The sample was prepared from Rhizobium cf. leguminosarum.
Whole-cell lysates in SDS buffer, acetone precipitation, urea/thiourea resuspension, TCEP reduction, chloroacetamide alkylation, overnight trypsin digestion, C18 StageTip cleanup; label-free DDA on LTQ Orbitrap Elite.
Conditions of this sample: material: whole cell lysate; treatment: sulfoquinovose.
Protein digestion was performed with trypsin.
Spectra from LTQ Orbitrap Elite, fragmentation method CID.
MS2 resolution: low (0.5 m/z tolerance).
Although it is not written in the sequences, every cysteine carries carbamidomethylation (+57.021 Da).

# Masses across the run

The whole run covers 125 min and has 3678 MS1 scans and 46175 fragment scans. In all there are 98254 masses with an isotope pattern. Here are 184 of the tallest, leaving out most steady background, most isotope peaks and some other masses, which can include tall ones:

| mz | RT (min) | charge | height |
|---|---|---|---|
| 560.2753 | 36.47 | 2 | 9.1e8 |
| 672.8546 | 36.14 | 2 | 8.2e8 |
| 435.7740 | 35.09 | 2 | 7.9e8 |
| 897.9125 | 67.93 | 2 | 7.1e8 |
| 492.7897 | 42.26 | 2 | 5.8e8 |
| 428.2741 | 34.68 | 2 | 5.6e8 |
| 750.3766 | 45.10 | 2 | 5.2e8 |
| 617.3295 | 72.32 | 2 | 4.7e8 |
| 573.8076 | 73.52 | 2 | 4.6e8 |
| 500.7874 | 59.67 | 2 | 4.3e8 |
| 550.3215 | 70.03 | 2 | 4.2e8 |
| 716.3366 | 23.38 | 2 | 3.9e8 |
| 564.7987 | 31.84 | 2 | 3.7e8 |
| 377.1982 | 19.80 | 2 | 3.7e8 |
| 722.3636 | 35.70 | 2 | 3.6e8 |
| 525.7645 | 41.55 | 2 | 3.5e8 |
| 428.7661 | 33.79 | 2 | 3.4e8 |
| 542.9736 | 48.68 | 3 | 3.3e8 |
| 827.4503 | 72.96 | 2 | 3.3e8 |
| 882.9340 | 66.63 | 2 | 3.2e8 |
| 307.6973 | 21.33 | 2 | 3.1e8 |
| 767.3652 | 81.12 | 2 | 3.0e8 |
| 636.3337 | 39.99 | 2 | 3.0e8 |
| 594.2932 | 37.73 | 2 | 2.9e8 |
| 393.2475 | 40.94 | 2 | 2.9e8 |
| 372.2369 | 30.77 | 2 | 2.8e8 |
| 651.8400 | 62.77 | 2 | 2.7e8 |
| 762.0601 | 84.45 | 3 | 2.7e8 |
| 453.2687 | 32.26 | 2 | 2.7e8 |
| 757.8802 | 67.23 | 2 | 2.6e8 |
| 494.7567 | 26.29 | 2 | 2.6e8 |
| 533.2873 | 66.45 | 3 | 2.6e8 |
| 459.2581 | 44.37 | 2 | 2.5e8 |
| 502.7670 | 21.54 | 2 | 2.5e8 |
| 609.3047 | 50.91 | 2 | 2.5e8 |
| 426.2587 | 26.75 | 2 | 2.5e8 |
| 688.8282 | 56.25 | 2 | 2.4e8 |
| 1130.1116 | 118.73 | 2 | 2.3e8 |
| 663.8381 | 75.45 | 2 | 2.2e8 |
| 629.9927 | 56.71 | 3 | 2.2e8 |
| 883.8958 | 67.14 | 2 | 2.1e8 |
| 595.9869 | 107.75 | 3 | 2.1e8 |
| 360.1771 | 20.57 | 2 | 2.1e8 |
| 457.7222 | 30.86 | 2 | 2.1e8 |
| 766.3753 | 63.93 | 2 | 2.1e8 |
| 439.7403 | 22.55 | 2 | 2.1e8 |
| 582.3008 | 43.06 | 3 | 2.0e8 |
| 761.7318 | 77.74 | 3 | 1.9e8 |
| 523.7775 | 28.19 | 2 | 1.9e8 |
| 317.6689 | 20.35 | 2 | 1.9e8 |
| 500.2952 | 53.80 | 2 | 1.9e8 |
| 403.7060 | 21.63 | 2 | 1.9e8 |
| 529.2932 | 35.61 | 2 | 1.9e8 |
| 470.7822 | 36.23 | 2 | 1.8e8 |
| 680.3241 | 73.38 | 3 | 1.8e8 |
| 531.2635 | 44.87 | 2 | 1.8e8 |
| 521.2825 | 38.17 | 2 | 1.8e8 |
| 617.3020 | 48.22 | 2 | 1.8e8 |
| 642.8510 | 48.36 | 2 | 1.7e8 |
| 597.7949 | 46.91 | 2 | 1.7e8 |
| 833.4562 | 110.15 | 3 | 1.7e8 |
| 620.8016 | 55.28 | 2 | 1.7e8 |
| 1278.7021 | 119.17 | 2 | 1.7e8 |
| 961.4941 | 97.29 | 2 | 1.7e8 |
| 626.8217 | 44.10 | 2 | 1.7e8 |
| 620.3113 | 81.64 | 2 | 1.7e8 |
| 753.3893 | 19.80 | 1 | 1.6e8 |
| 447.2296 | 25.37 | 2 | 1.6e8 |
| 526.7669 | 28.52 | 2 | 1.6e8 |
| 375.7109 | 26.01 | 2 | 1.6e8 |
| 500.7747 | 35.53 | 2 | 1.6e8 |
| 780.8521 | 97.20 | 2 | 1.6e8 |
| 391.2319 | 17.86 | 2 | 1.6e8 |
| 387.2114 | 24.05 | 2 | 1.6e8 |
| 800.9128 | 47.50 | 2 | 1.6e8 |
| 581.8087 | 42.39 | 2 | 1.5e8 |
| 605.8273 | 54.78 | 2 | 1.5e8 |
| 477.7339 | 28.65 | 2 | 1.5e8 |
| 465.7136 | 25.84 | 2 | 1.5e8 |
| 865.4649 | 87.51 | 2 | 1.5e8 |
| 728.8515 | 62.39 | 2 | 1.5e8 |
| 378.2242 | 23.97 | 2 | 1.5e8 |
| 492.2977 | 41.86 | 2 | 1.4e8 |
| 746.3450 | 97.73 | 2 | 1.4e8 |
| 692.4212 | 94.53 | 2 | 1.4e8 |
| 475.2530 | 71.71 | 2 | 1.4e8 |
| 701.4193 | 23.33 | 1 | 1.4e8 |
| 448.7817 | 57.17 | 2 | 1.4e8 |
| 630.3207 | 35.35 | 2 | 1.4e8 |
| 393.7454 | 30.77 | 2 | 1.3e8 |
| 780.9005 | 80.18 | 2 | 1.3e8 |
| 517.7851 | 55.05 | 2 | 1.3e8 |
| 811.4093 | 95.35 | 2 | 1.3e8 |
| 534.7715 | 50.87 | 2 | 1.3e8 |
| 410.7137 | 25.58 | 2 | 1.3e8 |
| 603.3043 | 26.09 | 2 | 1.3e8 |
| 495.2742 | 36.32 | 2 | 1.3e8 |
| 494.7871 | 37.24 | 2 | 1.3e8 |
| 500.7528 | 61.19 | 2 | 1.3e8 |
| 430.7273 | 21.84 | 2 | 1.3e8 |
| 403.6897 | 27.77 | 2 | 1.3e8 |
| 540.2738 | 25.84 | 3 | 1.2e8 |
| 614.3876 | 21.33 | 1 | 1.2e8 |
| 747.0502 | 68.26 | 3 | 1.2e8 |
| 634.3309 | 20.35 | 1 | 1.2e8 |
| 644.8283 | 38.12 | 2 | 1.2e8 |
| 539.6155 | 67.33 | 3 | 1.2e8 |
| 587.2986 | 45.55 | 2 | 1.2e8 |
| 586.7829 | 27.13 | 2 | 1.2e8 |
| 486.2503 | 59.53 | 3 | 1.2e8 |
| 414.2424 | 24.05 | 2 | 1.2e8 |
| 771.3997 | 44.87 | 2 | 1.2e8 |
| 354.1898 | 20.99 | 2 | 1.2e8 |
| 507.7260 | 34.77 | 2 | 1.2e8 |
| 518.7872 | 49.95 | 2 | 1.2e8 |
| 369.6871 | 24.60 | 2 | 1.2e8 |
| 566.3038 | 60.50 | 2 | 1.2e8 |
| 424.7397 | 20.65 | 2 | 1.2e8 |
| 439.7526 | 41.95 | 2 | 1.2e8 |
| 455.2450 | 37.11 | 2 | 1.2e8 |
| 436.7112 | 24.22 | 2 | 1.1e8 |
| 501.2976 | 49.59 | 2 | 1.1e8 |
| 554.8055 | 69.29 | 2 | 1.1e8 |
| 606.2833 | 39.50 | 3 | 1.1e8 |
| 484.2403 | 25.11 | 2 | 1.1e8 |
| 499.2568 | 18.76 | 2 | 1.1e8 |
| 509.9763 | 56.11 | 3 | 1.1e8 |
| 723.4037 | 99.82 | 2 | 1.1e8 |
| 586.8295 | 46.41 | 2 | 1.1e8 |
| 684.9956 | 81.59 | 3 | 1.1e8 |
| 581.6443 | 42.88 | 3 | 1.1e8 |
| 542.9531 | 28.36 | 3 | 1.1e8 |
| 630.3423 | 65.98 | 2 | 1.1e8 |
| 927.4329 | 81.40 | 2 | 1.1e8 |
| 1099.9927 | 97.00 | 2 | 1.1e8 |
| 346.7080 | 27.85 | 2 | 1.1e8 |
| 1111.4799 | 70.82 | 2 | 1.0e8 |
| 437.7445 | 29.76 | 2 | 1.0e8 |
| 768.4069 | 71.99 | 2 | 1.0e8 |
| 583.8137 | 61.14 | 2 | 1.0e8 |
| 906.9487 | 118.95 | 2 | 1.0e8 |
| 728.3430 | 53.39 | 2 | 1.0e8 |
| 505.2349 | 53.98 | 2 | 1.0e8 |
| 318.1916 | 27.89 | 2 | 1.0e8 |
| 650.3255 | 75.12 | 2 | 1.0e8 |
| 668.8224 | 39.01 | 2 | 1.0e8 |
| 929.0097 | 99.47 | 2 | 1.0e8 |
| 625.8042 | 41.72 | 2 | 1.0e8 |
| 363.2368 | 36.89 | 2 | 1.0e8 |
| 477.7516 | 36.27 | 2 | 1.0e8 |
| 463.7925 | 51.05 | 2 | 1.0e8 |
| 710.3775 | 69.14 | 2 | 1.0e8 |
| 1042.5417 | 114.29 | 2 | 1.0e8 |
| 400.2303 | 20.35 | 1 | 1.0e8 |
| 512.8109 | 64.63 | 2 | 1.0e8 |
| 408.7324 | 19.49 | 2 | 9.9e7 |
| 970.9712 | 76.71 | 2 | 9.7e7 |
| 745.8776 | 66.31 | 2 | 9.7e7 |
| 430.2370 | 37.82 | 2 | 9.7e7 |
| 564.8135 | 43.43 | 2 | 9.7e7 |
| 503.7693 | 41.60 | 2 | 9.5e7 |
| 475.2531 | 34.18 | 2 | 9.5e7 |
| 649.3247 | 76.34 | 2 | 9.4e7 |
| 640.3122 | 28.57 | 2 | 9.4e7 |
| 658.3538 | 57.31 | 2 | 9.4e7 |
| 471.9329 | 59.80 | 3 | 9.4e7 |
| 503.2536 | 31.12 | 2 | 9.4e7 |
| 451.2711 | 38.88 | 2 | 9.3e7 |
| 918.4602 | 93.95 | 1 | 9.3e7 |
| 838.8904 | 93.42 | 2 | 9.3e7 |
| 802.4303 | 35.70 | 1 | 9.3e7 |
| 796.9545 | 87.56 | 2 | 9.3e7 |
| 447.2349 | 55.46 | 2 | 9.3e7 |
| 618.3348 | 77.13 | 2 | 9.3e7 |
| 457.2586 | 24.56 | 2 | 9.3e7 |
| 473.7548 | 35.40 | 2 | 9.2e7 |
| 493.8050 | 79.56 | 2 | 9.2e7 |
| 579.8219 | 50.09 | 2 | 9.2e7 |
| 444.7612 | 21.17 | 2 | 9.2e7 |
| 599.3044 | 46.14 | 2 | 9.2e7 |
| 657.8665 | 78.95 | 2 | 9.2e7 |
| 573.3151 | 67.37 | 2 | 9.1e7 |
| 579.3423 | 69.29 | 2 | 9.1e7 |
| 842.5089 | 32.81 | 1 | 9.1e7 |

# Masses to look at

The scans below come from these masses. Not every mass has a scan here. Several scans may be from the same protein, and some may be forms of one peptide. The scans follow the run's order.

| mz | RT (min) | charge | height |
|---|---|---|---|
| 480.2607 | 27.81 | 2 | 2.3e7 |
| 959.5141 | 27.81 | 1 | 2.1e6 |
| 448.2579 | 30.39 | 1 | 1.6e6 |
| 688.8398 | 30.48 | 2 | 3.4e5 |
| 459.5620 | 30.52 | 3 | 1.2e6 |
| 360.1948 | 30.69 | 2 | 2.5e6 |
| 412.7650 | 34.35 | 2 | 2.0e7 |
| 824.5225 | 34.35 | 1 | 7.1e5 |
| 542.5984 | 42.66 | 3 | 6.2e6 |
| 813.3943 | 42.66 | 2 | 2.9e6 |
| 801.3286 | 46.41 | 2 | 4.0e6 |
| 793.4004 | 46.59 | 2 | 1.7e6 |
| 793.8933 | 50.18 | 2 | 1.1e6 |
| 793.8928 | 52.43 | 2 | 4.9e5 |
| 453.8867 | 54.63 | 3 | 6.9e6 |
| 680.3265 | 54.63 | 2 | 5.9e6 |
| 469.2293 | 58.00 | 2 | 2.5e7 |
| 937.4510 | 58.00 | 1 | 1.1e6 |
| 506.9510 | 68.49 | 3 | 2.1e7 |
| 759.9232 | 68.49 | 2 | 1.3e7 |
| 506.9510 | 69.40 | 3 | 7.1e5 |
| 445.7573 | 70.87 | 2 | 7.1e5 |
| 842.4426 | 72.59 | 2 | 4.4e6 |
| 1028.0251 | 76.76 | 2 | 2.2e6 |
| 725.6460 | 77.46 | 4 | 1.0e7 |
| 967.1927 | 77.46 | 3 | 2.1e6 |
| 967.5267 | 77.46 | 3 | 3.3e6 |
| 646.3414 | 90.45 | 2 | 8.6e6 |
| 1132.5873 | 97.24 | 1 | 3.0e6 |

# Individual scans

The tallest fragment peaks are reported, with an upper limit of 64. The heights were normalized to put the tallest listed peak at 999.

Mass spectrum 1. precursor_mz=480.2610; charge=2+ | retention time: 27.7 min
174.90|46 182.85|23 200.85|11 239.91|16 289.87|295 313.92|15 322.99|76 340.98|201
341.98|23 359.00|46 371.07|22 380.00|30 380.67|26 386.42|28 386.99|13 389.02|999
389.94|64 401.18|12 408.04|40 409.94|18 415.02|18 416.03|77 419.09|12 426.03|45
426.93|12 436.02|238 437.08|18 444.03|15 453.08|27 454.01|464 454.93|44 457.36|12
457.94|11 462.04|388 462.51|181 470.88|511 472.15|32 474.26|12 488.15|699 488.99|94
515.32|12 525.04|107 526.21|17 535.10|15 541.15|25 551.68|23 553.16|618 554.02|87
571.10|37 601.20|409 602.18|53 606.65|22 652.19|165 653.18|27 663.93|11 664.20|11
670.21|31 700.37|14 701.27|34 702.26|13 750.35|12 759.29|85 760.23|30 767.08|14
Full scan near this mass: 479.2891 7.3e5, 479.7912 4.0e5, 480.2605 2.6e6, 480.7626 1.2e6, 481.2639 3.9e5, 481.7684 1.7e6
Rank 1: EAGTLVVDR [high]
Marked peaks:
389.02  y(3)
488.15  y(4)
553.16  b(6)-H2O
470.88  parent-H2O^2
454.01  b(5)-H2O
601.20  y(5)
289.87  y(2)
340.98  b(4)-H2O
652.19  b(7)-H2O
488.99  y(4) isotope
554.02  b(6)-H2O isotope
759.29  y(7)
389.94  y(3) isotope
602.18  y(5) isotope
359.00  b(4)
174.90  y(1)
454.93  b(5)-H2O isotope
571.10  b(6)
472.15  b(5)
670.21  b(7)
760.23  y(7) isotope
653.18  b(7)-H2O isotope
182.85  b(2)-H2O

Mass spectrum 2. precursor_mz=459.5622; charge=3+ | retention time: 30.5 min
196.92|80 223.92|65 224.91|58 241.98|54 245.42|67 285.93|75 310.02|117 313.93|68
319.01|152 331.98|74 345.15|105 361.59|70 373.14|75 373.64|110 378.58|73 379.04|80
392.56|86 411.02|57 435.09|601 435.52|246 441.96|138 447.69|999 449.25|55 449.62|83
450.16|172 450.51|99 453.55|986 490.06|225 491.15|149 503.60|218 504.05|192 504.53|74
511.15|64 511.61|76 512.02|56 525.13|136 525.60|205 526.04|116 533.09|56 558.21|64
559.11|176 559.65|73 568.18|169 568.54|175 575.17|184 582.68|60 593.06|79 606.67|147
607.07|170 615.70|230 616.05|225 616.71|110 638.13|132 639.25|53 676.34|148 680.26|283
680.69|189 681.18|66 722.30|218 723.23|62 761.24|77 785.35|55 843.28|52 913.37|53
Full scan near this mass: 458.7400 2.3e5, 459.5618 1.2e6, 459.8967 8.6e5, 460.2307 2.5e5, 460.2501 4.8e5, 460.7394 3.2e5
Rank 1: QIEHFFQHYK [high]
Marked peaks:
453.55  parent-H2O^3
435.09  y(6)^2
616.05  b(9)^2 or y(9)-H2O^2
503.60  y(7)^2
722.30  y(5)
575.17  y(4)
568.54  y(8)^2
310.02  y(2)
361.59  y(5)^2
558.21  y(4)-NH3
723.23  y(5) isotope
241.98  b(2)

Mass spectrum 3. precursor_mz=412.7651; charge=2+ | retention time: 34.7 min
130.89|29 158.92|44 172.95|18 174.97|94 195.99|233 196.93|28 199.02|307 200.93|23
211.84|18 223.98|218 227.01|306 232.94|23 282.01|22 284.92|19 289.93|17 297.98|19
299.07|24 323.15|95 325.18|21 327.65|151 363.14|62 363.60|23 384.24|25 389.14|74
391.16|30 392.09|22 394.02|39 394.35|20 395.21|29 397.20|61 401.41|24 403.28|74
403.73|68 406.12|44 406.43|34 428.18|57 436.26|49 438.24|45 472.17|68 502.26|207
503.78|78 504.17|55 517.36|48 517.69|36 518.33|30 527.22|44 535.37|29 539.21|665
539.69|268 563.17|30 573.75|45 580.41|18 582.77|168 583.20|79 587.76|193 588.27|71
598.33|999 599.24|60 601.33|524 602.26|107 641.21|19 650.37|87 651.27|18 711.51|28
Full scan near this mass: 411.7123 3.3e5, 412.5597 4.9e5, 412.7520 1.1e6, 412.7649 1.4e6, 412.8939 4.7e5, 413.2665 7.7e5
Rank 1: IIAVPSPK [fairly high]
Marked peaks:
598.33  y(6)
199.02  a(2)
227.01  b(2)
650.37  a(7)
397.20  b(4)
599.24  y(6) isotope
428.18  y(4)
527.22  y(5)
711.51  y(7)

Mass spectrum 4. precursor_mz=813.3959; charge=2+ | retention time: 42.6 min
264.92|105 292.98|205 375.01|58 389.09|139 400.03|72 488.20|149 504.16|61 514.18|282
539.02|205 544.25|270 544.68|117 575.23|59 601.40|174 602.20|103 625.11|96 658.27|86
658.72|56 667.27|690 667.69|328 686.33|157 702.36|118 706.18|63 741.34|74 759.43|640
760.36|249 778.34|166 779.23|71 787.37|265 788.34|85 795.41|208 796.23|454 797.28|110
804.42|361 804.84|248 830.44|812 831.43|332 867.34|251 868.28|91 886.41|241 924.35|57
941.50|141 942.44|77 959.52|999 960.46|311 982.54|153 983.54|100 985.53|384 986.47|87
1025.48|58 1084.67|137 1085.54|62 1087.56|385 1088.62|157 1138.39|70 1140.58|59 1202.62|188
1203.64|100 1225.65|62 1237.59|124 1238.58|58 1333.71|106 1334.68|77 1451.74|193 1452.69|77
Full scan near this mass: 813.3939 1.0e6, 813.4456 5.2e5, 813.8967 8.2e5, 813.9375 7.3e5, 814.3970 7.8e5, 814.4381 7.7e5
Against scan 1, the neutral mass is about 666.27 Da heavier. The peaks in common include scan 1's y(3), y(4), y(5) and y(7). Moved by the same mass: scan 1's b(4) to 1025.48 (b(9) here), b(5) to 1138.39 (b(10) here), b(6) to 1237.59 (b(11) here).
Rank 1: YEMDKEAGTLVVDR [high]
Marked peaks:
959.52  y(9)
830.44  y(8)
667.27  b(5)
759.43  y(7)
796.23  b(6)
1087.56  y(10)
804.42  parent-H2O^2
831.43  y(8) isotope
667.69  y(12)^2
960.46  y(9) isotope
544.25  y(10)^2
867.34  b(7)
760.36  y(7) isotope
292.98  b(2)
539.02  b(4)
1451.74  b(13)
1202.62  y(11)
601.40  y(5)
778.34  b(6)-H2O
1088.62  y(10) isotope
488.20  y(4)
941.50  y(9)-H2O
389.09  y(3)
1237.59  b(11)
702.36  y(6)
797.28  b(6) isotope
1333.71  y(12)
1203.64  y(11) isotope
868.28  b(7) isotope
1452.69  b(13) isotope
1334.68  y(12) isotope
741.34  y(7)-H2O
1138.39  b(10)
1238.58  b(11) isotope
1025.48  b(9)
924.35  b(8)

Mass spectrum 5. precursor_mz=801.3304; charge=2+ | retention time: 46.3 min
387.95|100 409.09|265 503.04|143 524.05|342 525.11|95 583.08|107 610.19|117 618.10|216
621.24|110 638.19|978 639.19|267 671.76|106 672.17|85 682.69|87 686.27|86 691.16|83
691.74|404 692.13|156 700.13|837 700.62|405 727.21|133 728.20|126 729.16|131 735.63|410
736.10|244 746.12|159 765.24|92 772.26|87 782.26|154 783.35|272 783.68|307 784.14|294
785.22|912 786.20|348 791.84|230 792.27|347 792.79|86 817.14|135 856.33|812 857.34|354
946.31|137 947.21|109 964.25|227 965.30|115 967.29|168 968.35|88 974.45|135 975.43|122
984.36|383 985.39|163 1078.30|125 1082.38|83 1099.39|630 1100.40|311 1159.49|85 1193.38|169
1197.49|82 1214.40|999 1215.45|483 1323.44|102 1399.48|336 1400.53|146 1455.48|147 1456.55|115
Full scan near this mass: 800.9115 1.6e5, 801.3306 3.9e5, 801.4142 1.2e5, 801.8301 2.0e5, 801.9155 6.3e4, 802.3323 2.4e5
Rank 1: MAGQDDQAFNDFDK [high]
Marked peaks:
1214.40  y(10)
638.19  y(5)
785.22  y(6)
700.13  y(12)^2
856.33  y(7)
1099.39  y(9)
1215.45  y(10) isotope
735.63  y(13)^2
984.36  y(8)
857.34  y(7) isotope
786.20  y(6) isotope
792.27  parent-H2O^2
524.05  y(4)
1399.48  y(12)
1100.40  y(9) isotope
639.19  y(5) isotope
409.09  y(3)
964.25  b(9)
618.10  b(6)
1193.38  b(11)
967.29  y(8)-NH3
985.39  y(8) isotope
746.12  b(7)
1455.48  b(13)
1400.53  y(12) isotope
503.04  b(5)
946.31  b(9)-H2O
817.14  b(8)
729.16  b(7)-NH3
1078.30  b(10)
965.30  b(9) isotope
1456.55  b(13) isotope
621.24  y(5)-NH3
671.76  y(11)^2
1323.44  b(12)-NH3
387.95  b(4)
525.11  y(4) isotope
968.35  y(8)-NH3 isotope
1082.38  y(9)-NH3

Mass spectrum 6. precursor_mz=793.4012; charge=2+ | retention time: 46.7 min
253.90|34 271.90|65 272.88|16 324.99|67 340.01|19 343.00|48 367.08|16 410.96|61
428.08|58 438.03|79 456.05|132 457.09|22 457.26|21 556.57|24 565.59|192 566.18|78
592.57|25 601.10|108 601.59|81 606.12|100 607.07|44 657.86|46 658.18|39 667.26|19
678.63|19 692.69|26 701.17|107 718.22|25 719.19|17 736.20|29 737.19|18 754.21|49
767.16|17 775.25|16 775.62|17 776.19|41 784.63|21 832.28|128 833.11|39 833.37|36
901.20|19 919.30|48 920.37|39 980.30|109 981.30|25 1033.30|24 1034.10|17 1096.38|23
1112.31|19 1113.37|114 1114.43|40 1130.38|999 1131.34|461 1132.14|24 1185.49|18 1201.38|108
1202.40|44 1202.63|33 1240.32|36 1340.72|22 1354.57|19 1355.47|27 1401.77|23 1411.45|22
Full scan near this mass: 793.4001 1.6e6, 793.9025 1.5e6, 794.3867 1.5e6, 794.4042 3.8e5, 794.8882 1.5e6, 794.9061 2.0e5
Rank 1: AISLAPNSPEPYNGR [high]
Marked peaks:
1130.38  y(10)
1131.34  y(10) isotope
565.59  y(10)^2
456.05  b(5)
832.28  y(7)
1113.37  y(10)-NH3
980.30  b(10)
601.10  y(11)^2
1201.38  y(11)
701.17  y(13)^2
606.12  y(5)
438.03  b(5)-H2O
271.90  b(3)
428.08  a(5)
754.21  b(8)
919.30  y(8)
657.86  y(12)^2
607.07  y(5) isotope
1202.40  y(11) isotope
1114.43  y(10)-NH3 isotope
833.11  y(7) isotope
1240.32  b(12)
253.90  b(3)-H2O
736.20  b(8)-H2O
981.30  b(10) isotope
718.22  y(6)-NH3
1033.30  y(9)
457.09  b(5) isotope
1411.45  b(14)
901.20  y(8)-H2O
667.26  b(7)
1112.31  y(10)-H2O
1354.57  b(13)
367.08  b(4)-H2O

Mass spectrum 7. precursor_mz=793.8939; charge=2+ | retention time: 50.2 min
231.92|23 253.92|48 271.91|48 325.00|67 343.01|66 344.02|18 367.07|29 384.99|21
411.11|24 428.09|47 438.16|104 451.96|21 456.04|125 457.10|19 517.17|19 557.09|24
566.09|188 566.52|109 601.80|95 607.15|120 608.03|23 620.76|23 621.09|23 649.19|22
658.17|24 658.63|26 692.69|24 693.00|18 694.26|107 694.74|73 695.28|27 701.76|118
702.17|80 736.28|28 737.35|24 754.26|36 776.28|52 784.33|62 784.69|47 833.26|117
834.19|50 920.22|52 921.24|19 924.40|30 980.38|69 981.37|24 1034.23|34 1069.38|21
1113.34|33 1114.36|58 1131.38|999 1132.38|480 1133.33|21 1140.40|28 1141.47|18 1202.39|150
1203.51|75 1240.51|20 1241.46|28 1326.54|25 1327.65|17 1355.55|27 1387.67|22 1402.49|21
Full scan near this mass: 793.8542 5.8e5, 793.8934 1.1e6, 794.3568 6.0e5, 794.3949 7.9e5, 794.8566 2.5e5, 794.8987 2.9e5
Compared with scan 6, this peptide measures about 0.99 Da heavier. Shared peaks include scan 6's b(3), b(5), b(8), b(10), b(12) and y(12)^2.
Rank 1: AISLAPNSPEPYN(deam)GR [fairly high]
Marked peaks:
1131.38  y(10)
1132.38  y(10) isotope
566.09  y(10)^2
1202.39  y(11)
456.04  b(5)
607.15  y(5)
701.76  y(13)^2
833.26  y(7)
438.16  b(5)-H2O
601.80  y(11)^2
1203.51  y(11) isotope
980.38  b(10)
1114.36  y(10)-NH3
920.22  y(8)
834.19  y(7) isotope
271.91  b(3)
253.92  b(3)-H2O
428.09  a(5)
754.26  b(8)
1034.23  y(9)
1113.34  y(10)-H2O
367.07  b(4)-H2O
1355.55  b(13)
658.17  y(12)^2
981.37  b(10) isotope
231.92  y(2)
608.03  y(5) isotope
649.19  b(7)-H2O
1402.49  y(13)
384.99  b(4)
1240.51  b(12)
921.24  y(8) isotope
457.10  b(5) isotope

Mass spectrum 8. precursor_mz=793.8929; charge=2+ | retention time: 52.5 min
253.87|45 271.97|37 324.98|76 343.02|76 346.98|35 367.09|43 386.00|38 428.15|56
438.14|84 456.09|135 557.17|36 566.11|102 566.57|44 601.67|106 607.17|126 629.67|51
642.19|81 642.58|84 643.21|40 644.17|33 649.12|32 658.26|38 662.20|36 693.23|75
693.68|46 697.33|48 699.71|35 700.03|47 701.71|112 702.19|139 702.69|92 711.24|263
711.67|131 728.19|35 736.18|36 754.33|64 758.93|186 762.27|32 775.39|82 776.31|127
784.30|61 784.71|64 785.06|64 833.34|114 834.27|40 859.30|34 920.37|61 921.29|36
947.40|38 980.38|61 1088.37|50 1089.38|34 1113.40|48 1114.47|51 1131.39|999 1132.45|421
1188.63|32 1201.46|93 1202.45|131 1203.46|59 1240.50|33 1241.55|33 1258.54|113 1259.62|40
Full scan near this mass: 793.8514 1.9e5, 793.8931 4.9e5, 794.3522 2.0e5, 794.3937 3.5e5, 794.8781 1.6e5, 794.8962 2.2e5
Same precursor as scan 7, but 2 min later. Shared peaks include that scan's y(5), y(8), y(10), y(10)^2, y(11), y(11)^2, y(12)^2 and y(13)^2.
Rank 1: AISLAPNSPEPYN(deam)GR [fairly high]
Marked peaks:
1131.39  y(10)
1132.45  y(10) isotope
702.19  y(13)^2
456.09  b(5)
1202.45  y(11)
607.17  y(5)
833.34  y(7) or b(9)-H2O
601.67  y(11)^2
566.11  y(10)^2
438.14  b(5)-H2O
754.33  b(8)
980.38  b(10)
920.37  y(8)
1203.46  y(11) isotope
428.15  a(5)
1114.47  y(10)-NH3
1113.40  y(10)-H2O
367.09  b(4)-H2O
658.26  y(12)^2
271.97  b(3)
736.18  y(6)
921.29  y(8) isotope
346.98  y(3)
1240.50  b(12)

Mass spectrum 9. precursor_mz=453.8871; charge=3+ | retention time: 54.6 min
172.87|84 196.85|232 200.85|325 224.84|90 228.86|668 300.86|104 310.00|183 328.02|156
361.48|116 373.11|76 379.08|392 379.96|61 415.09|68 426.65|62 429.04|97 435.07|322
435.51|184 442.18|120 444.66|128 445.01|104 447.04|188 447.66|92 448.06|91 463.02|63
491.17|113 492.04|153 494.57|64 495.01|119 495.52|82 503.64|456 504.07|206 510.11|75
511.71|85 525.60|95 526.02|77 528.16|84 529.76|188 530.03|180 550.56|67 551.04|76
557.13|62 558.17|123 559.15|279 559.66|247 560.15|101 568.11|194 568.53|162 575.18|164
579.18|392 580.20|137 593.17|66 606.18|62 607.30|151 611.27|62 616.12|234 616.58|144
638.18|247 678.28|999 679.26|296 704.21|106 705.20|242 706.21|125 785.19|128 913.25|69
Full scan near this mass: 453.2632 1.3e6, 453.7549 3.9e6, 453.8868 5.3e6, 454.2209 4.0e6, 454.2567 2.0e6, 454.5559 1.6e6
Compared with scan 2, the neutral mass is about 17.03 Da lighter. The peaks in common include that scan's y(2), y(4), y(5)^2, y(6)^2, y(7)^2 and y(8)^2. Moved by the same mass: scan 2's b(2) to 224.84.
Rank 1: (pyro)-QIEHFFQHYK [high]
Marked peaks:
503.64  y(7)^2
379.08  y(8)^3
435.07  y(6)^2
638.18  b(5)
568.11  y(8)^2
447.04  y(3)
310.00  y(2)
575.18  y(4)
607.30  b(9)^2
785.19  b(6)
558.17  y(4)-NH3
361.48  y(5)^2
491.17  b(4)
429.04  y(3)-H2O
525.60  b(8)^2
224.84  b(2)
913.25  b(7)
463.02  a(4)
557.13  y(4)-H2O

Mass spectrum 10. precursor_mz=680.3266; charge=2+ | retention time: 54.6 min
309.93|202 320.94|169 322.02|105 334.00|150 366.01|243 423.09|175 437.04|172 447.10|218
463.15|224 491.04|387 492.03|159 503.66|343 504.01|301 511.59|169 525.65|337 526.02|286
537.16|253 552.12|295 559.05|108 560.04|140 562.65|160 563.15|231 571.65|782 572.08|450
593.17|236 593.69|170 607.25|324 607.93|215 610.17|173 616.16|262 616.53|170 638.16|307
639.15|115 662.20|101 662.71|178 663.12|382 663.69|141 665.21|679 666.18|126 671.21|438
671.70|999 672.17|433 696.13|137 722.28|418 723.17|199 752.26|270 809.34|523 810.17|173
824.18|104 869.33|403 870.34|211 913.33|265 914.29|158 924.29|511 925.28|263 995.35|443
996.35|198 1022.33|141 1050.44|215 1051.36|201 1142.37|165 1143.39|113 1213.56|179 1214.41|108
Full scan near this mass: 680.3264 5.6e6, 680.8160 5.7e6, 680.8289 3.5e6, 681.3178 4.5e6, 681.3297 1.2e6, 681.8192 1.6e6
The same neutral mass as scan 9, at another charge and at about the same time. Shared peaks include that scan's b(4), b(5), b(7), b(8)^2, b(9)^2, y(3) and y(7)^2.
Rank 1: (pyro)-QIEHFFQHYK [high]
Marked peaks:
671.70  parent-H2O^2
722.28  y(5)
869.33  y(6)
491.04  b(4)
503.66  y(7)^2
525.65  b(8)^2
607.25  b(9)^2
638.16  b(5)
913.33  b(7)
463.15  a(4)
447.10  y(3)
1050.44  b(8)
870.34  y(6) isotope
723.17  y(5) isotope
1213.56  b(9)
610.17  a(5)
492.03  b(4) isotope
914.29  b(7) isotope
639.15  b(5) isotope
1214.41  b(9) isotope

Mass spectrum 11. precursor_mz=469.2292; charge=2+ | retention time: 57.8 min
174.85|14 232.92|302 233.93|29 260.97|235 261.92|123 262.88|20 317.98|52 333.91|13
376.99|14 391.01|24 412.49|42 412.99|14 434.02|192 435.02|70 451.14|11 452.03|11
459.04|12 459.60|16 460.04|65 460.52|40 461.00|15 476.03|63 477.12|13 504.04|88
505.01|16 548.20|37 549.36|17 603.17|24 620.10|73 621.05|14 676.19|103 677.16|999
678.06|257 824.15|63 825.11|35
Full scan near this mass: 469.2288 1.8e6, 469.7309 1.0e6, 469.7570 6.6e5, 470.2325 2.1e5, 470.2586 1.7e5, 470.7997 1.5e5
Rank 1: IFGWGDSR [high]
Marked peaks:
677.16  y(6)
232.92  a(2)
678.06  y(6) isotope
260.97  b(2)
434.02  y(4)
676.19  b(6)
504.04  b(4)
620.10  y(5)
435.02  y(4) isotope
460.04  parent-H2O^2
476.03  a(4)
824.15  y(7)
317.98  b(3)
412.49  y(7)^2
825.11  y(7) isotope
603.17  y(5)-NH3
505.01  b(4) isotope
376.99  y(3)
621.05  y(5) isotope

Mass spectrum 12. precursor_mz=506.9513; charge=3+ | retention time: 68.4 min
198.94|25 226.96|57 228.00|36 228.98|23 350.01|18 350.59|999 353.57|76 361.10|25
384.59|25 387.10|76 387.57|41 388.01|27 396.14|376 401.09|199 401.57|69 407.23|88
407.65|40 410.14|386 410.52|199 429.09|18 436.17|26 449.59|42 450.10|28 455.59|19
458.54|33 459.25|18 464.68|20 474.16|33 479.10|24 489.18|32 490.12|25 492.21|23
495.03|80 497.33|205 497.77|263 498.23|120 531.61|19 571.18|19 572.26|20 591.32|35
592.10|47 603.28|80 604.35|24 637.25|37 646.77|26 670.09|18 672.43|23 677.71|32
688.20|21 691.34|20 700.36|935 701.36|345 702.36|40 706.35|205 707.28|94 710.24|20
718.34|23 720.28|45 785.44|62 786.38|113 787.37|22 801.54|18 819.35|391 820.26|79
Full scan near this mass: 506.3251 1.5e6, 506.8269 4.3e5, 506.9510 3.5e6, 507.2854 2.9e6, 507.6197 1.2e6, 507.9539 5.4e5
Rank 1: VKDFTDLPEITLK [high]
Marked peaks:
350.59  y(6)^2
700.36  y(6)
819.35  b(7)
410.14  b(7)^2
701.36  y(6) isotope
706.35  b(6)
401.09  b(7)-H2O^2
707.28  b(6) isotope
407.23  y(7)^2
603.28  y(5)
820.26  b(7) isotope
591.32  b(5)
361.10  y(3)
604.35  y(5) isotope
464.68  y(8)^2

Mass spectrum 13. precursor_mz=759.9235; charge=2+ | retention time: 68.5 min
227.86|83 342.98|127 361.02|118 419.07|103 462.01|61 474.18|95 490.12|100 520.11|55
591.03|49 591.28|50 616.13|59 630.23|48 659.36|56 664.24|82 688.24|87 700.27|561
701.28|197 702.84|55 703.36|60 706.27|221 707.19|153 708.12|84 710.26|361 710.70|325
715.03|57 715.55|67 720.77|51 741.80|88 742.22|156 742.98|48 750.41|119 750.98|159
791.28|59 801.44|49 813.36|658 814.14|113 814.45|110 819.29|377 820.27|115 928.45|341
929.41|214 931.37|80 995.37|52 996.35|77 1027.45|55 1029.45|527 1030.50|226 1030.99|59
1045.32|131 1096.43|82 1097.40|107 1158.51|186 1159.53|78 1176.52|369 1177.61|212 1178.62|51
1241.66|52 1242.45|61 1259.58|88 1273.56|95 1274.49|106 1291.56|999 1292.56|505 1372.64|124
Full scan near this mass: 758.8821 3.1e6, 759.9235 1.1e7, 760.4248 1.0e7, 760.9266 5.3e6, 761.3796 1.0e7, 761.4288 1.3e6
The same neutral mass as scan 12, in a different charge state and at about the same time. Recurring here: scan 12's b(5), b(6), b(7), y(3) and y(6).
Rank 1: VKDFTDLPEITLK [high]
Marked peaks:
1291.56  y(11)
813.36  y(7)
700.27  y(6)
1029.45  y(9)
1292.56  y(11) isotope
819.29  b(7)
1176.52  y(10)
710.26  y(12)^2
928.45  y(8)
1030.50  y(9) isotope
706.27  b(6)
929.41  y(8) isotope
1177.61  y(10) isotope
701.28  y(6) isotope
1158.51  b(10)
750.98  parent-H2O^2
1045.32  b(9)
342.98  b(3)
1372.64  b(12)
361.02  y(3)
820.27  b(7) isotope
1274.49  y(11)-NH3
490.12  b(4)
474.18  y(4)
1273.56  y(11)-H2O
1259.58  b(11)
688.24  b(6)-H2O
462.01  a(4)
1242.45  b(11)-NH3
791.28  a(7)
1027.45  b(9)-H2O
1241.66  b(11)-H2O
591.28  b(5)
630.23  b(11)^2

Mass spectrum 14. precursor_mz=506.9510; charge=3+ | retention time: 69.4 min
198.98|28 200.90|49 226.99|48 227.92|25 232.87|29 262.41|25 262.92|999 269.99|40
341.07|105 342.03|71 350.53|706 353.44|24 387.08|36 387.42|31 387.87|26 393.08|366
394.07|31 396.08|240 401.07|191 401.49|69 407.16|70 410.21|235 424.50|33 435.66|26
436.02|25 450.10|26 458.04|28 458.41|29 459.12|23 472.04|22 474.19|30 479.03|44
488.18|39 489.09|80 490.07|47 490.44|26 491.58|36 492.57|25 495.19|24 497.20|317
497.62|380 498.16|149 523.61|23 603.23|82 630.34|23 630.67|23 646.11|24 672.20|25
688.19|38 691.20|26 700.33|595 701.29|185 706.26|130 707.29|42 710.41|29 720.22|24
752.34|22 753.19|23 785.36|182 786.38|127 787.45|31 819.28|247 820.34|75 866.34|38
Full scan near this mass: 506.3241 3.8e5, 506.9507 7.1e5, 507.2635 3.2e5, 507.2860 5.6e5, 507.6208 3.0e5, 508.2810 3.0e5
The same precursor as scan 12. Shared peaks include that scan's b(6), b(7), b(7)^2, y(5), y(6), y(6)^2 and y(7)^2.
Rank 1: VKDFTDLPEITLK [high]
Marked peaks:
350.53  y(6)^2
700.33  y(6)
819.28  b(7)
410.21  b(7)^2
401.07  b(7)-H2O^2
701.29  y(6) isotope
706.26  b(6)
603.23  y(5)
820.34  b(7) isotope
407.16  y(7)^2
707.29  b(6) isotope
688.19  b(6)-H2O
474.19  y(4)
710.41  y(12)^2
630.34  b(11)^2

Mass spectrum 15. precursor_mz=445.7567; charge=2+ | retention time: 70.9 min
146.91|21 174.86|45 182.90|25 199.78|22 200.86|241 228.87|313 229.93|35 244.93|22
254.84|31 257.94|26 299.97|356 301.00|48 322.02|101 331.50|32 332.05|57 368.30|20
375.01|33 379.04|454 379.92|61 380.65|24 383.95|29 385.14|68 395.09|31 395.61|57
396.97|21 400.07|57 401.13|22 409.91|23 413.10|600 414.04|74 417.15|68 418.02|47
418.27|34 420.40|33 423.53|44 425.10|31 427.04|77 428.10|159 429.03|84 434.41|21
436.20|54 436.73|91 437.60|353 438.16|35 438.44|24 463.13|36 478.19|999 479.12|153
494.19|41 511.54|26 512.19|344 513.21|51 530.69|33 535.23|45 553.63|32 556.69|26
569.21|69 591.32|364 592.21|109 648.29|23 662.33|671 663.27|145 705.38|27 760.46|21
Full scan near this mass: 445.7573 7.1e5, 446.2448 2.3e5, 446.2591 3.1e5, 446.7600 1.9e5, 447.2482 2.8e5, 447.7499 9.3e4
Rank 1: DIAIVGFR [very low]; else DIAVIGFR [very low]; else DLAVIGFR [very low]
Marked peaks, taking the likeliest candidate:
478.19  y(4)
662.33  y(6)
413.10  b(4)
379.04  y(3)
591.32  y(5)
299.97  b(3)
437.60  parent-NH3^2
512.19  b(5)
228.87  b(2)
200.86  a(2)
479.12  y(4) isotope
663.27  y(6) isotope
592.21  y(5) isotope
322.02  y(2)
436.73  parent-H2O^2
414.04  b(4) isotope
569.21  b(6)
385.14  a(4)
379.92  y(3) isotope
513.21  b(5) isotope
494.19  b(5)-H2O
395.09  b(4)-H2O

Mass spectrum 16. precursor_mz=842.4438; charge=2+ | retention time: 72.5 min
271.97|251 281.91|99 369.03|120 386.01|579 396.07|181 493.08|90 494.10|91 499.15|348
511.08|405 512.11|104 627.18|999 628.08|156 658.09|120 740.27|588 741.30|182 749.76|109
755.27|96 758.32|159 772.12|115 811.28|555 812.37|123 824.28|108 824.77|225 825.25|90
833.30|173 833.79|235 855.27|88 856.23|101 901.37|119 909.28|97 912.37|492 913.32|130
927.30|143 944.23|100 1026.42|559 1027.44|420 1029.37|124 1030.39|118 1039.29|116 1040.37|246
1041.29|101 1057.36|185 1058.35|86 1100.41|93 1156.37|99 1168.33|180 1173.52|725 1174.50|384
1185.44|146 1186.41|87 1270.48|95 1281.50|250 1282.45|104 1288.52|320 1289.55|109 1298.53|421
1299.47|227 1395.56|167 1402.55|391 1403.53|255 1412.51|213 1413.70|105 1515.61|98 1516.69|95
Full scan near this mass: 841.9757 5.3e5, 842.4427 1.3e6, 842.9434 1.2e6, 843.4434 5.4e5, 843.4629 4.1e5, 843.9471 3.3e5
Rank 1: PALNDFNTALQINPR [high]
Marked peaks:
627.18  y(5)
1173.52  y(10)
740.27  y(6)
386.01  y(3)
1026.42  y(9)
811.28  y(7)
912.37  y(8)
1298.53  b(12)
1027.44  y(9) isotope
511.08  b(5)
1402.55  y(12)
1174.50  y(10) isotope
499.15  y(4)
1288.52  y(11)
1403.53  y(12) isotope
271.97  y(2)
1281.50  b(12)-NH3
1040.37  b(10)-NH3
1299.47  b(12) isotope
1412.51  b(13)
1057.36  b(10)
741.30  y(6) isotope
396.07  b(4)
1168.33  b(11)-NH3
833.30  parent-H2O^2
1395.56  b(13)-NH3
758.32  y(13)^2
628.08  y(5) isotope
1185.44  b(11)
927.30  b(9)-NH3
913.32  y(8) isotope
1029.37  a(10)
812.37  y(7) isotope
369.03  y(3)-NH3
658.09  b(6)
1039.29  b(10)-H2O
772.12  b(7)
1289.55  y(11) isotope
1413.70  b(13) isotope
512.11  b(5) isotope
1282.45  b(12)-NH3 isotope
1041.29  b(10)-NH3 isotope
856.23  b(8)-NH3
944.23  b(9)
281.91  b(3)
1515.61  y(13)
755.27  b(7)-NH3
1270.48  y(11)-H2O or a(12)
1516.69  y(13) isotope
494.10  b(5)-NH3
493.08  b(5)-H2O
855.27  b(8)-H2O
1186.41  b(11) isotope
1058.35  b(10) isotope

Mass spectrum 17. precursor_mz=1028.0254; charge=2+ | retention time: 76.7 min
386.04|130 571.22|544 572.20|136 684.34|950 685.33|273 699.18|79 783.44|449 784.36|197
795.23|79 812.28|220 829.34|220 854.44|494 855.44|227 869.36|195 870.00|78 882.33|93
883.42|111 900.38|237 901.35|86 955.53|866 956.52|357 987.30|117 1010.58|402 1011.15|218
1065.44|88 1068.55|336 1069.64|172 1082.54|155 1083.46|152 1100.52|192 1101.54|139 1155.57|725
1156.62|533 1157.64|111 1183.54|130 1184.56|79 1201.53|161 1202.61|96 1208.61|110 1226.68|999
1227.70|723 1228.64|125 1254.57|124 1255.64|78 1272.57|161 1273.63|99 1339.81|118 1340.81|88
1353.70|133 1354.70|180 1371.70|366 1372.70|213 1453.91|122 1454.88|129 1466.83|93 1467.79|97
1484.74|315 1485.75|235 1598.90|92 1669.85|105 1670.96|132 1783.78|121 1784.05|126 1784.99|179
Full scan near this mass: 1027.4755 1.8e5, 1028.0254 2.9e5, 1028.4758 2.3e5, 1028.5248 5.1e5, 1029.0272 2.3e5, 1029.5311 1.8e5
Rank 1: AQGSEENIASLTAVINANPR [high]
Marked peaks:
1226.68  y(12)
684.34  y(6)
955.53  y(9)
1155.57  y(11)
1227.70  y(12) isotope
571.22  y(5)
1156.62  y(11) isotope
854.44  y(8)
783.44  y(7)
1371.70  b(14)
956.52  y(9) isotope
1068.55  y(10)
1484.74  b(15)
685.33  y(6) isotope
900.38  b(9)
1485.75  b(15) isotope
855.44  y(8) isotope
829.34  b(8)
812.28  b(8)-NH3
1372.70  b(14) isotope
784.36  y(7) isotope
1100.52  b(11)
1354.70  b(14)-NH3
1069.64  y(10) isotope
1272.57  b(13)
1201.53  b(12)
1082.54  b(11)-H2O
1101.54  b(11) isotope
572.20  y(5) isotope
1353.70  b(14)-H2O
1670.96  b(17) isotope
1183.54  b(12)-H2O
1454.88  y(14) isotope
1254.57  b(13)-H2O
1453.91  y(14)
1783.78  b(18)
1339.81  y(13)
987.30  b(10)
883.42  b(9)-NH3
1208.61  y(12)-H2O
1669.85  b(17)
1273.63  b(13) isotope
1467.79  b(15)-NH3
1202.61  b(12) isotope
882.33  b(9)-H2O
1598.90  b(16)
1340.81  y(13) isotope
901.35  b(9) isotope
699.18  b(7)-NH3

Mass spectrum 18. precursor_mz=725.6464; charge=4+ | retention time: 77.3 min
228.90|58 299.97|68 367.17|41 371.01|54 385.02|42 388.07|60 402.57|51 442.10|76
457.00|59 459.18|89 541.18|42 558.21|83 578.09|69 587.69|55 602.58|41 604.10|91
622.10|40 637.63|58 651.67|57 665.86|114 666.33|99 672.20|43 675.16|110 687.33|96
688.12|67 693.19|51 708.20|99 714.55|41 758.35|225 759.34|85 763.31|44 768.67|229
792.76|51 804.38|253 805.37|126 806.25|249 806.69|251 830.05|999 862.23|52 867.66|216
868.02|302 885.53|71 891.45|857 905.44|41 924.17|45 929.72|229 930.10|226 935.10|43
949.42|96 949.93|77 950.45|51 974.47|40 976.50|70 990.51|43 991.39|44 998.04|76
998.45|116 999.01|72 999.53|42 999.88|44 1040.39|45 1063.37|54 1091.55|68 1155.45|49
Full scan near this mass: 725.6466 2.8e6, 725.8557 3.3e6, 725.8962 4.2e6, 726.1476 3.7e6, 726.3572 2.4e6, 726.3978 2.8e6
Rank 1: IDAIAIGHNPPEDVNVIVEVPVGGHPIK [fairly high]
Marked peaks:
830.05  y(24)^3
891.45  y(26)^3
804.38  y(8)
806.25  y(23)^3
768.67  y(22)^3
929.72  y(27)^3
867.66  y(25)^3
805.37  y(8) isotope
998.45  y(19)^2
665.86  y(19)^3
949.42  y(18)^2
558.21  y(16)^3
905.44  b(9)

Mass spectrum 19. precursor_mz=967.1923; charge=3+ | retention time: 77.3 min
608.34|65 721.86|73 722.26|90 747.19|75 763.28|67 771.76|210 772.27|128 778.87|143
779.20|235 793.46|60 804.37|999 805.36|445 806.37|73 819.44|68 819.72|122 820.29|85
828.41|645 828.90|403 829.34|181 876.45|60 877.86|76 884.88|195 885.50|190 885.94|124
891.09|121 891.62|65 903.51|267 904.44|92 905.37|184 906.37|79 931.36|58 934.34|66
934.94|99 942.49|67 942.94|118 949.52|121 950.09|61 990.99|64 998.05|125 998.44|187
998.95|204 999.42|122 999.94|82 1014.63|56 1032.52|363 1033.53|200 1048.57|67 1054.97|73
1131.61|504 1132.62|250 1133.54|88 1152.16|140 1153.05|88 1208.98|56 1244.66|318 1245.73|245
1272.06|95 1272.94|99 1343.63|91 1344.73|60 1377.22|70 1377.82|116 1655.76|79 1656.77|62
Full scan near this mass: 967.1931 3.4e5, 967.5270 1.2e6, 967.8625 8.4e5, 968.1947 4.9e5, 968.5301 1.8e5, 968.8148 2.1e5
The same neutral mass as scan 18, at another charge and at about the same time. The peaks in common include scan 18's b(9), y(8), y(18)^2, y(19)^2 and y(26)^3.
Rank 1: IDAIAIGHNPPEDVNVIVEVPVGGHPIK [high]
Marked peaks:
804.37  y(8)
828.41  b(16)^2
1131.61  y(11)
805.36  y(8) isotope
1032.52  y(10)
1244.66  y(12)
903.51  y(9)
1132.62  y(11) isotope
1245.73  y(12) isotope
998.95  b(19)^2
1033.53  y(10) isotope
884.88  b(17)^2
998.44  y(19)^2
905.37  b(9)
778.87  b(15)^2 or y(15)^2
1152.16  y(22)^2
949.52  y(18)^2
891.09  y(26)^3
934.94  b(18)^2
1272.06  b(25)^2
904.44  y(9) isotope
1343.63  b(13)
722.26  b(14)^2
1655.76  b(16)
906.37  b(9) isotope
1054.97  y(20)^2
1377.22  b(27)^2
819.44  b(16)-H2O^2
1048.57  b(20)^2
608.34  y(6)
1656.77  b(16) isotope
1344.73  b(13) isotope
1014.63  y(10)-H2O

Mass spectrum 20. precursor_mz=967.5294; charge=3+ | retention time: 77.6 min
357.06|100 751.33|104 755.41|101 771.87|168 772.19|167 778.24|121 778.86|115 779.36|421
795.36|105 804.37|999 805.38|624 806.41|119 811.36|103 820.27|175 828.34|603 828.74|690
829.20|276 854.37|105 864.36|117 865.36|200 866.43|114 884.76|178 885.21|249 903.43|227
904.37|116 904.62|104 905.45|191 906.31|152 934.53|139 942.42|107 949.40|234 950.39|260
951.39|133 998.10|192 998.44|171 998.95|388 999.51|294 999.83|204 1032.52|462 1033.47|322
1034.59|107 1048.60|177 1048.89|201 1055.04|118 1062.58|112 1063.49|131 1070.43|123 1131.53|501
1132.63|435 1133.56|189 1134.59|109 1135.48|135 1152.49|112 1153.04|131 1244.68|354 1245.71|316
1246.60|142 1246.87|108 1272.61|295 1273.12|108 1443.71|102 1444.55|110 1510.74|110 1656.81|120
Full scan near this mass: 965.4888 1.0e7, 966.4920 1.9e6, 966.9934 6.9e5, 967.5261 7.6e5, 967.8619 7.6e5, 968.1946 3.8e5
Rank 1: IDAIAIGHNPPEDVNVIVEVPVGGHPIK picked at isotope +1 [fairly high]
Marked peaks:
804.37  y(8)
828.74  b(16)^2
805.38  y(8) isotope
1131.53  y(11)
1032.52  y(10)
1132.63  y(11) isotope
998.95  b(19)^2
1244.68  y(12)
1033.47  y(10) isotope
1245.71  y(12) isotope
1272.61  b(25)^2
885.21  b(17)^2 or y(26)-H2O^3
949.40  y(18)^2
903.43  y(9)
1048.89  b(20)^2
998.10  y(19)^2
905.45  b(9)
934.53  b(18)^2
1055.04  y(20)^2
904.37  y(9) isotope
778.86  b(15)^2 or y(15)^2
1152.49  y(22)^2
357.06  y(3)

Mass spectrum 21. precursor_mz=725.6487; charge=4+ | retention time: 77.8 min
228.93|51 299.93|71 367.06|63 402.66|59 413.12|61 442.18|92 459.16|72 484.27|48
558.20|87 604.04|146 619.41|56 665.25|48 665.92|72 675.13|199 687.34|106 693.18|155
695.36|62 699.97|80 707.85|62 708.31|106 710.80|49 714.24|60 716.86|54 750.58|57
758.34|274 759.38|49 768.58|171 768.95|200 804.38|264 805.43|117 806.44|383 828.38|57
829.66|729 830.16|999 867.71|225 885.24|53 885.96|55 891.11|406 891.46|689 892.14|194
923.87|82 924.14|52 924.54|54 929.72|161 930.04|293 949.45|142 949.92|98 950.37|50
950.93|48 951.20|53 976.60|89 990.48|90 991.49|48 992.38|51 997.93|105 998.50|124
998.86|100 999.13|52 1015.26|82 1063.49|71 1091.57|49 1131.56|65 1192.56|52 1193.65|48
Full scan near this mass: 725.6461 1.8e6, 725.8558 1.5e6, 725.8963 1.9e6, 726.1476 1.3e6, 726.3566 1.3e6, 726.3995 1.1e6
The same precursor as scan 18. Shared peaks include that scan's y(18)^2, y(19)^2, y(22)^3, y(23)^3, y(24)^3, y(25)^3, y(26)^3 and y(27)^3.
Rank 1: IDAIAIGHNPPEDVNVIVEVPVGGHPIK [high]
Marked peaks:
830.16  y(24)^3
891.46  y(26)^3
806.44  y(23)^3
804.38  y(8)
867.71  y(25)^3
768.58  y(22)^3
929.72  y(27)^3
949.45  y(18)^2
998.50  y(19)^2
805.43  y(8) isotope
990.48  b(19)-NH3^2 or b(19)-H2O^2
558.20  y(16)^3
1131.56  y(11)
413.12  b(4)
828.38  b(16)^2
228.93  b(2)
484.27  b(5)

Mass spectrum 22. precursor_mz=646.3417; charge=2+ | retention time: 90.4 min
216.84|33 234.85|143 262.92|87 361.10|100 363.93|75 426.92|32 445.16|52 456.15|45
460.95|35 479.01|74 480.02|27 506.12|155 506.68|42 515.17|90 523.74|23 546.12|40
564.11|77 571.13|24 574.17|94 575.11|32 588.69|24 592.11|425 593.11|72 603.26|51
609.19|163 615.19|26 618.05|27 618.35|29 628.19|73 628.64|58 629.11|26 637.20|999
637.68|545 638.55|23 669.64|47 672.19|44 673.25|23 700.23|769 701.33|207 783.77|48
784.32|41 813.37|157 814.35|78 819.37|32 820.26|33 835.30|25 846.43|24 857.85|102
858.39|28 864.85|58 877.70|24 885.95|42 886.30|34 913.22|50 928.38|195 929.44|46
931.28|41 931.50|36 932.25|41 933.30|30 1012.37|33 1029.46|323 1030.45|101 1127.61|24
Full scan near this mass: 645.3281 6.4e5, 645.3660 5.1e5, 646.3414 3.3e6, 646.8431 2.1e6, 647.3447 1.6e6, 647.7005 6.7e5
Relative to scan 14, this peptide measures about 227.16 Da lighter. Shared peaks include scan 14's y(5) and y(6). Moved by the same mass: scan 14's b(6) to 479.01 (b(4) here), b(7) to 592.11 (b(5) here).
Rank 1: DFTDLPEITLK [high]
Marked peaks:
637.20  parent-H2O^2
700.23  y(6)
592.11  b(5)
1029.46  y(9)
701.33  y(6) isotope
928.38  y(8)
813.37  y(7)
506.12  y(9)-H2O^2
234.85  a(2)
1030.45  y(9) isotope
361.10  y(3)
574.17  b(5)-H2O
515.17  y(9)^2
262.92  b(2)
814.35  y(7) isotope
564.11  a(5)
363.93  b(3)
479.01  b(4)
593.11  b(5) isotope
603.26  y(5)
913.22  b(8)-H2O
929.44  y(8) isotope
931.28  b(8)
460.95  b(4)-H2O
1012.37  y(9)-NH3
575.11  b(5)-H2O isotope
480.02  b(4) isotope
588.69  y(10)^2

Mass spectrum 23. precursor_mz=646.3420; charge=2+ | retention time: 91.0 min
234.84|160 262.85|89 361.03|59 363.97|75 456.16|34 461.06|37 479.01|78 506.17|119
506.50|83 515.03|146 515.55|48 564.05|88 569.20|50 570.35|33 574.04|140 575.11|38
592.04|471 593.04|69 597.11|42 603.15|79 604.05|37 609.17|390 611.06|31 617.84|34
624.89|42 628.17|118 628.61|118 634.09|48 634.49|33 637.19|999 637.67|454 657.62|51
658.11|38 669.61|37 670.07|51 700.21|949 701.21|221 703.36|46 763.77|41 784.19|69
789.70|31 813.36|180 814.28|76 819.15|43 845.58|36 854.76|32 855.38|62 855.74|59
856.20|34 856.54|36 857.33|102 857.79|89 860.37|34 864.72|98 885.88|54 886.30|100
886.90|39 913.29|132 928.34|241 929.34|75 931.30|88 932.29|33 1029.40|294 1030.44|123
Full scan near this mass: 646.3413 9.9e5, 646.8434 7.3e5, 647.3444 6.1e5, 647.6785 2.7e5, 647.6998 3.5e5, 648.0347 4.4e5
Same precursor as scan 22. Shared peaks include scan 22's b(8), y(3), y(5), y(6), y(7), y(8), y(9) and y(9)^2.
Rank 1: DFTDLPEITLK [high]
Marked peaks:
637.19  parent-H2O^2
700.21  y(6)
592.04  b(5)
1029.40  y(9)
928.34  y(8)
701.21  y(6) isotope
813.36  y(7)
234.84  a(2)
515.03  y(9)^2
574.04  b(5)-H2O
913.29  b(8)-H2O
1030.44  y(9) isotope
506.17  y(9)-H2O^2
262.85  b(2)
931.30  b(8)
564.05  a(5)
603.15  y(5)
479.01  b(4)
814.28  y(7) isotope
363.97  b(3)
929.34  y(8) isotope
593.04  b(5) isotope
361.03  y(3)
575.11  b(5)-H2O isotope
461.06  b(4)-H2O
604.05  y(5) isotope
456.16  y(4)-H2O
932.29  b(8) isotope

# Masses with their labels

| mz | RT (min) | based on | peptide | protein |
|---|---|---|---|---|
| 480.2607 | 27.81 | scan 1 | EAGTLVVDR | ppa |
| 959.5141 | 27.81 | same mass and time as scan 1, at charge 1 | EAGTLVVDR | ppa |
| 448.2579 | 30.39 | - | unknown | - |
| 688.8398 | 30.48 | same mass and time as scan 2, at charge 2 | QIEHFFQHYK | ppa |
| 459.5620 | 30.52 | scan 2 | QIEHFFQHYK | ppa |
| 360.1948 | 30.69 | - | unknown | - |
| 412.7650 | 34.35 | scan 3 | IIAVPSPK | ppa |
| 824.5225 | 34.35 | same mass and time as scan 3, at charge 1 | IIAVPSPK | ppa |
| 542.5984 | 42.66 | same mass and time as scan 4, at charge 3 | YEMDKEAGTLVVDR | ppa |
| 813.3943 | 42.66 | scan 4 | YEMDKEAGTLVVDR | ppa |
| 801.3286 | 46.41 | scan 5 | MAGQDDQAFNDFDK | GlcNAc transferase (A0A2K9Z877) |
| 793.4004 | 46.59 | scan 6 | AISLAPNSPEPYNGR | GlcNAc transferase (A0A2K9Z877) |
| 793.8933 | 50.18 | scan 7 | AISLAPNSPEPYN(deam)GR | GlcNAc transferase (A0A2K9Z877) |
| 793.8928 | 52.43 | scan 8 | AISLAPNSPEPYN(deam)GR | GlcNAc transferase (A0A2K9Z877) |
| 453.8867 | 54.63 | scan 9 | (pyro)-QIEHFFQHYK | ppa |
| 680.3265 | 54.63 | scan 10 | (pyro)-QIEHFFQHYK | ppa |
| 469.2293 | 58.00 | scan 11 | IFGWGDSR | ppa |
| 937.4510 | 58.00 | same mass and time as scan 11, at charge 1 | IFGWGDSR | ppa |
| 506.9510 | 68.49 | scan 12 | VKDFTDLPEITLK | ppa |
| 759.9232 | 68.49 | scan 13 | VKDFTDLPEITLK | ppa |
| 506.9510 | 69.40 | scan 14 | VKDFTDLPEITLK | ppa |
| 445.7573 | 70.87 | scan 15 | DIAIVGFR (only a guess) | - |
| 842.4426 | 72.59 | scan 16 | PALNDFNTALQINPR | GlcNAc transferase (A0A2K9Z877) |
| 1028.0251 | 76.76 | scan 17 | AQGSEENIASLTAVINANPR | GlcNAc transferase (A0A2K9Z877) |
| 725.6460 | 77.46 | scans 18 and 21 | IDAIAIGHNPPEDVNVIVEVPVGGHPIK | ppa |
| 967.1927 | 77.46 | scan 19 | IDAIAIGHNPPEDVNVIVEVPVGGHPIK | ppa |
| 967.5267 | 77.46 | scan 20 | IDAIAIGHNPPEDVNVIVEVPVGGHPIK picked at isotope +1 | ppa |
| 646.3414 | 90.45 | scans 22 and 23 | DFTDLPEITLK | ppa |
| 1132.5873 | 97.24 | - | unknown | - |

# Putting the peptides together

- Scans 1, 2, 3, 4, 9, 10, 11, 12, 13, 14, 18, 19, 20, 21, 22 and 23: 8 peptides of Inorganic pyrophosphatase (ppa, A0A7Y2R880, Rhizobium laguerreae). These scans cover residues 3-44, 106-113, 121-143 and 153-160 of its 178 residues.
- Scans 5, 6, 7, 8, 16 and 17: 4 peptides of GlcNAc transferase (CUJ84_Chr004116, A0A2K9Z877, Rhizobium leguminosarum). These scans cover residues 49-68, 88-102, 150-163 and 198-212 of its 289 residues.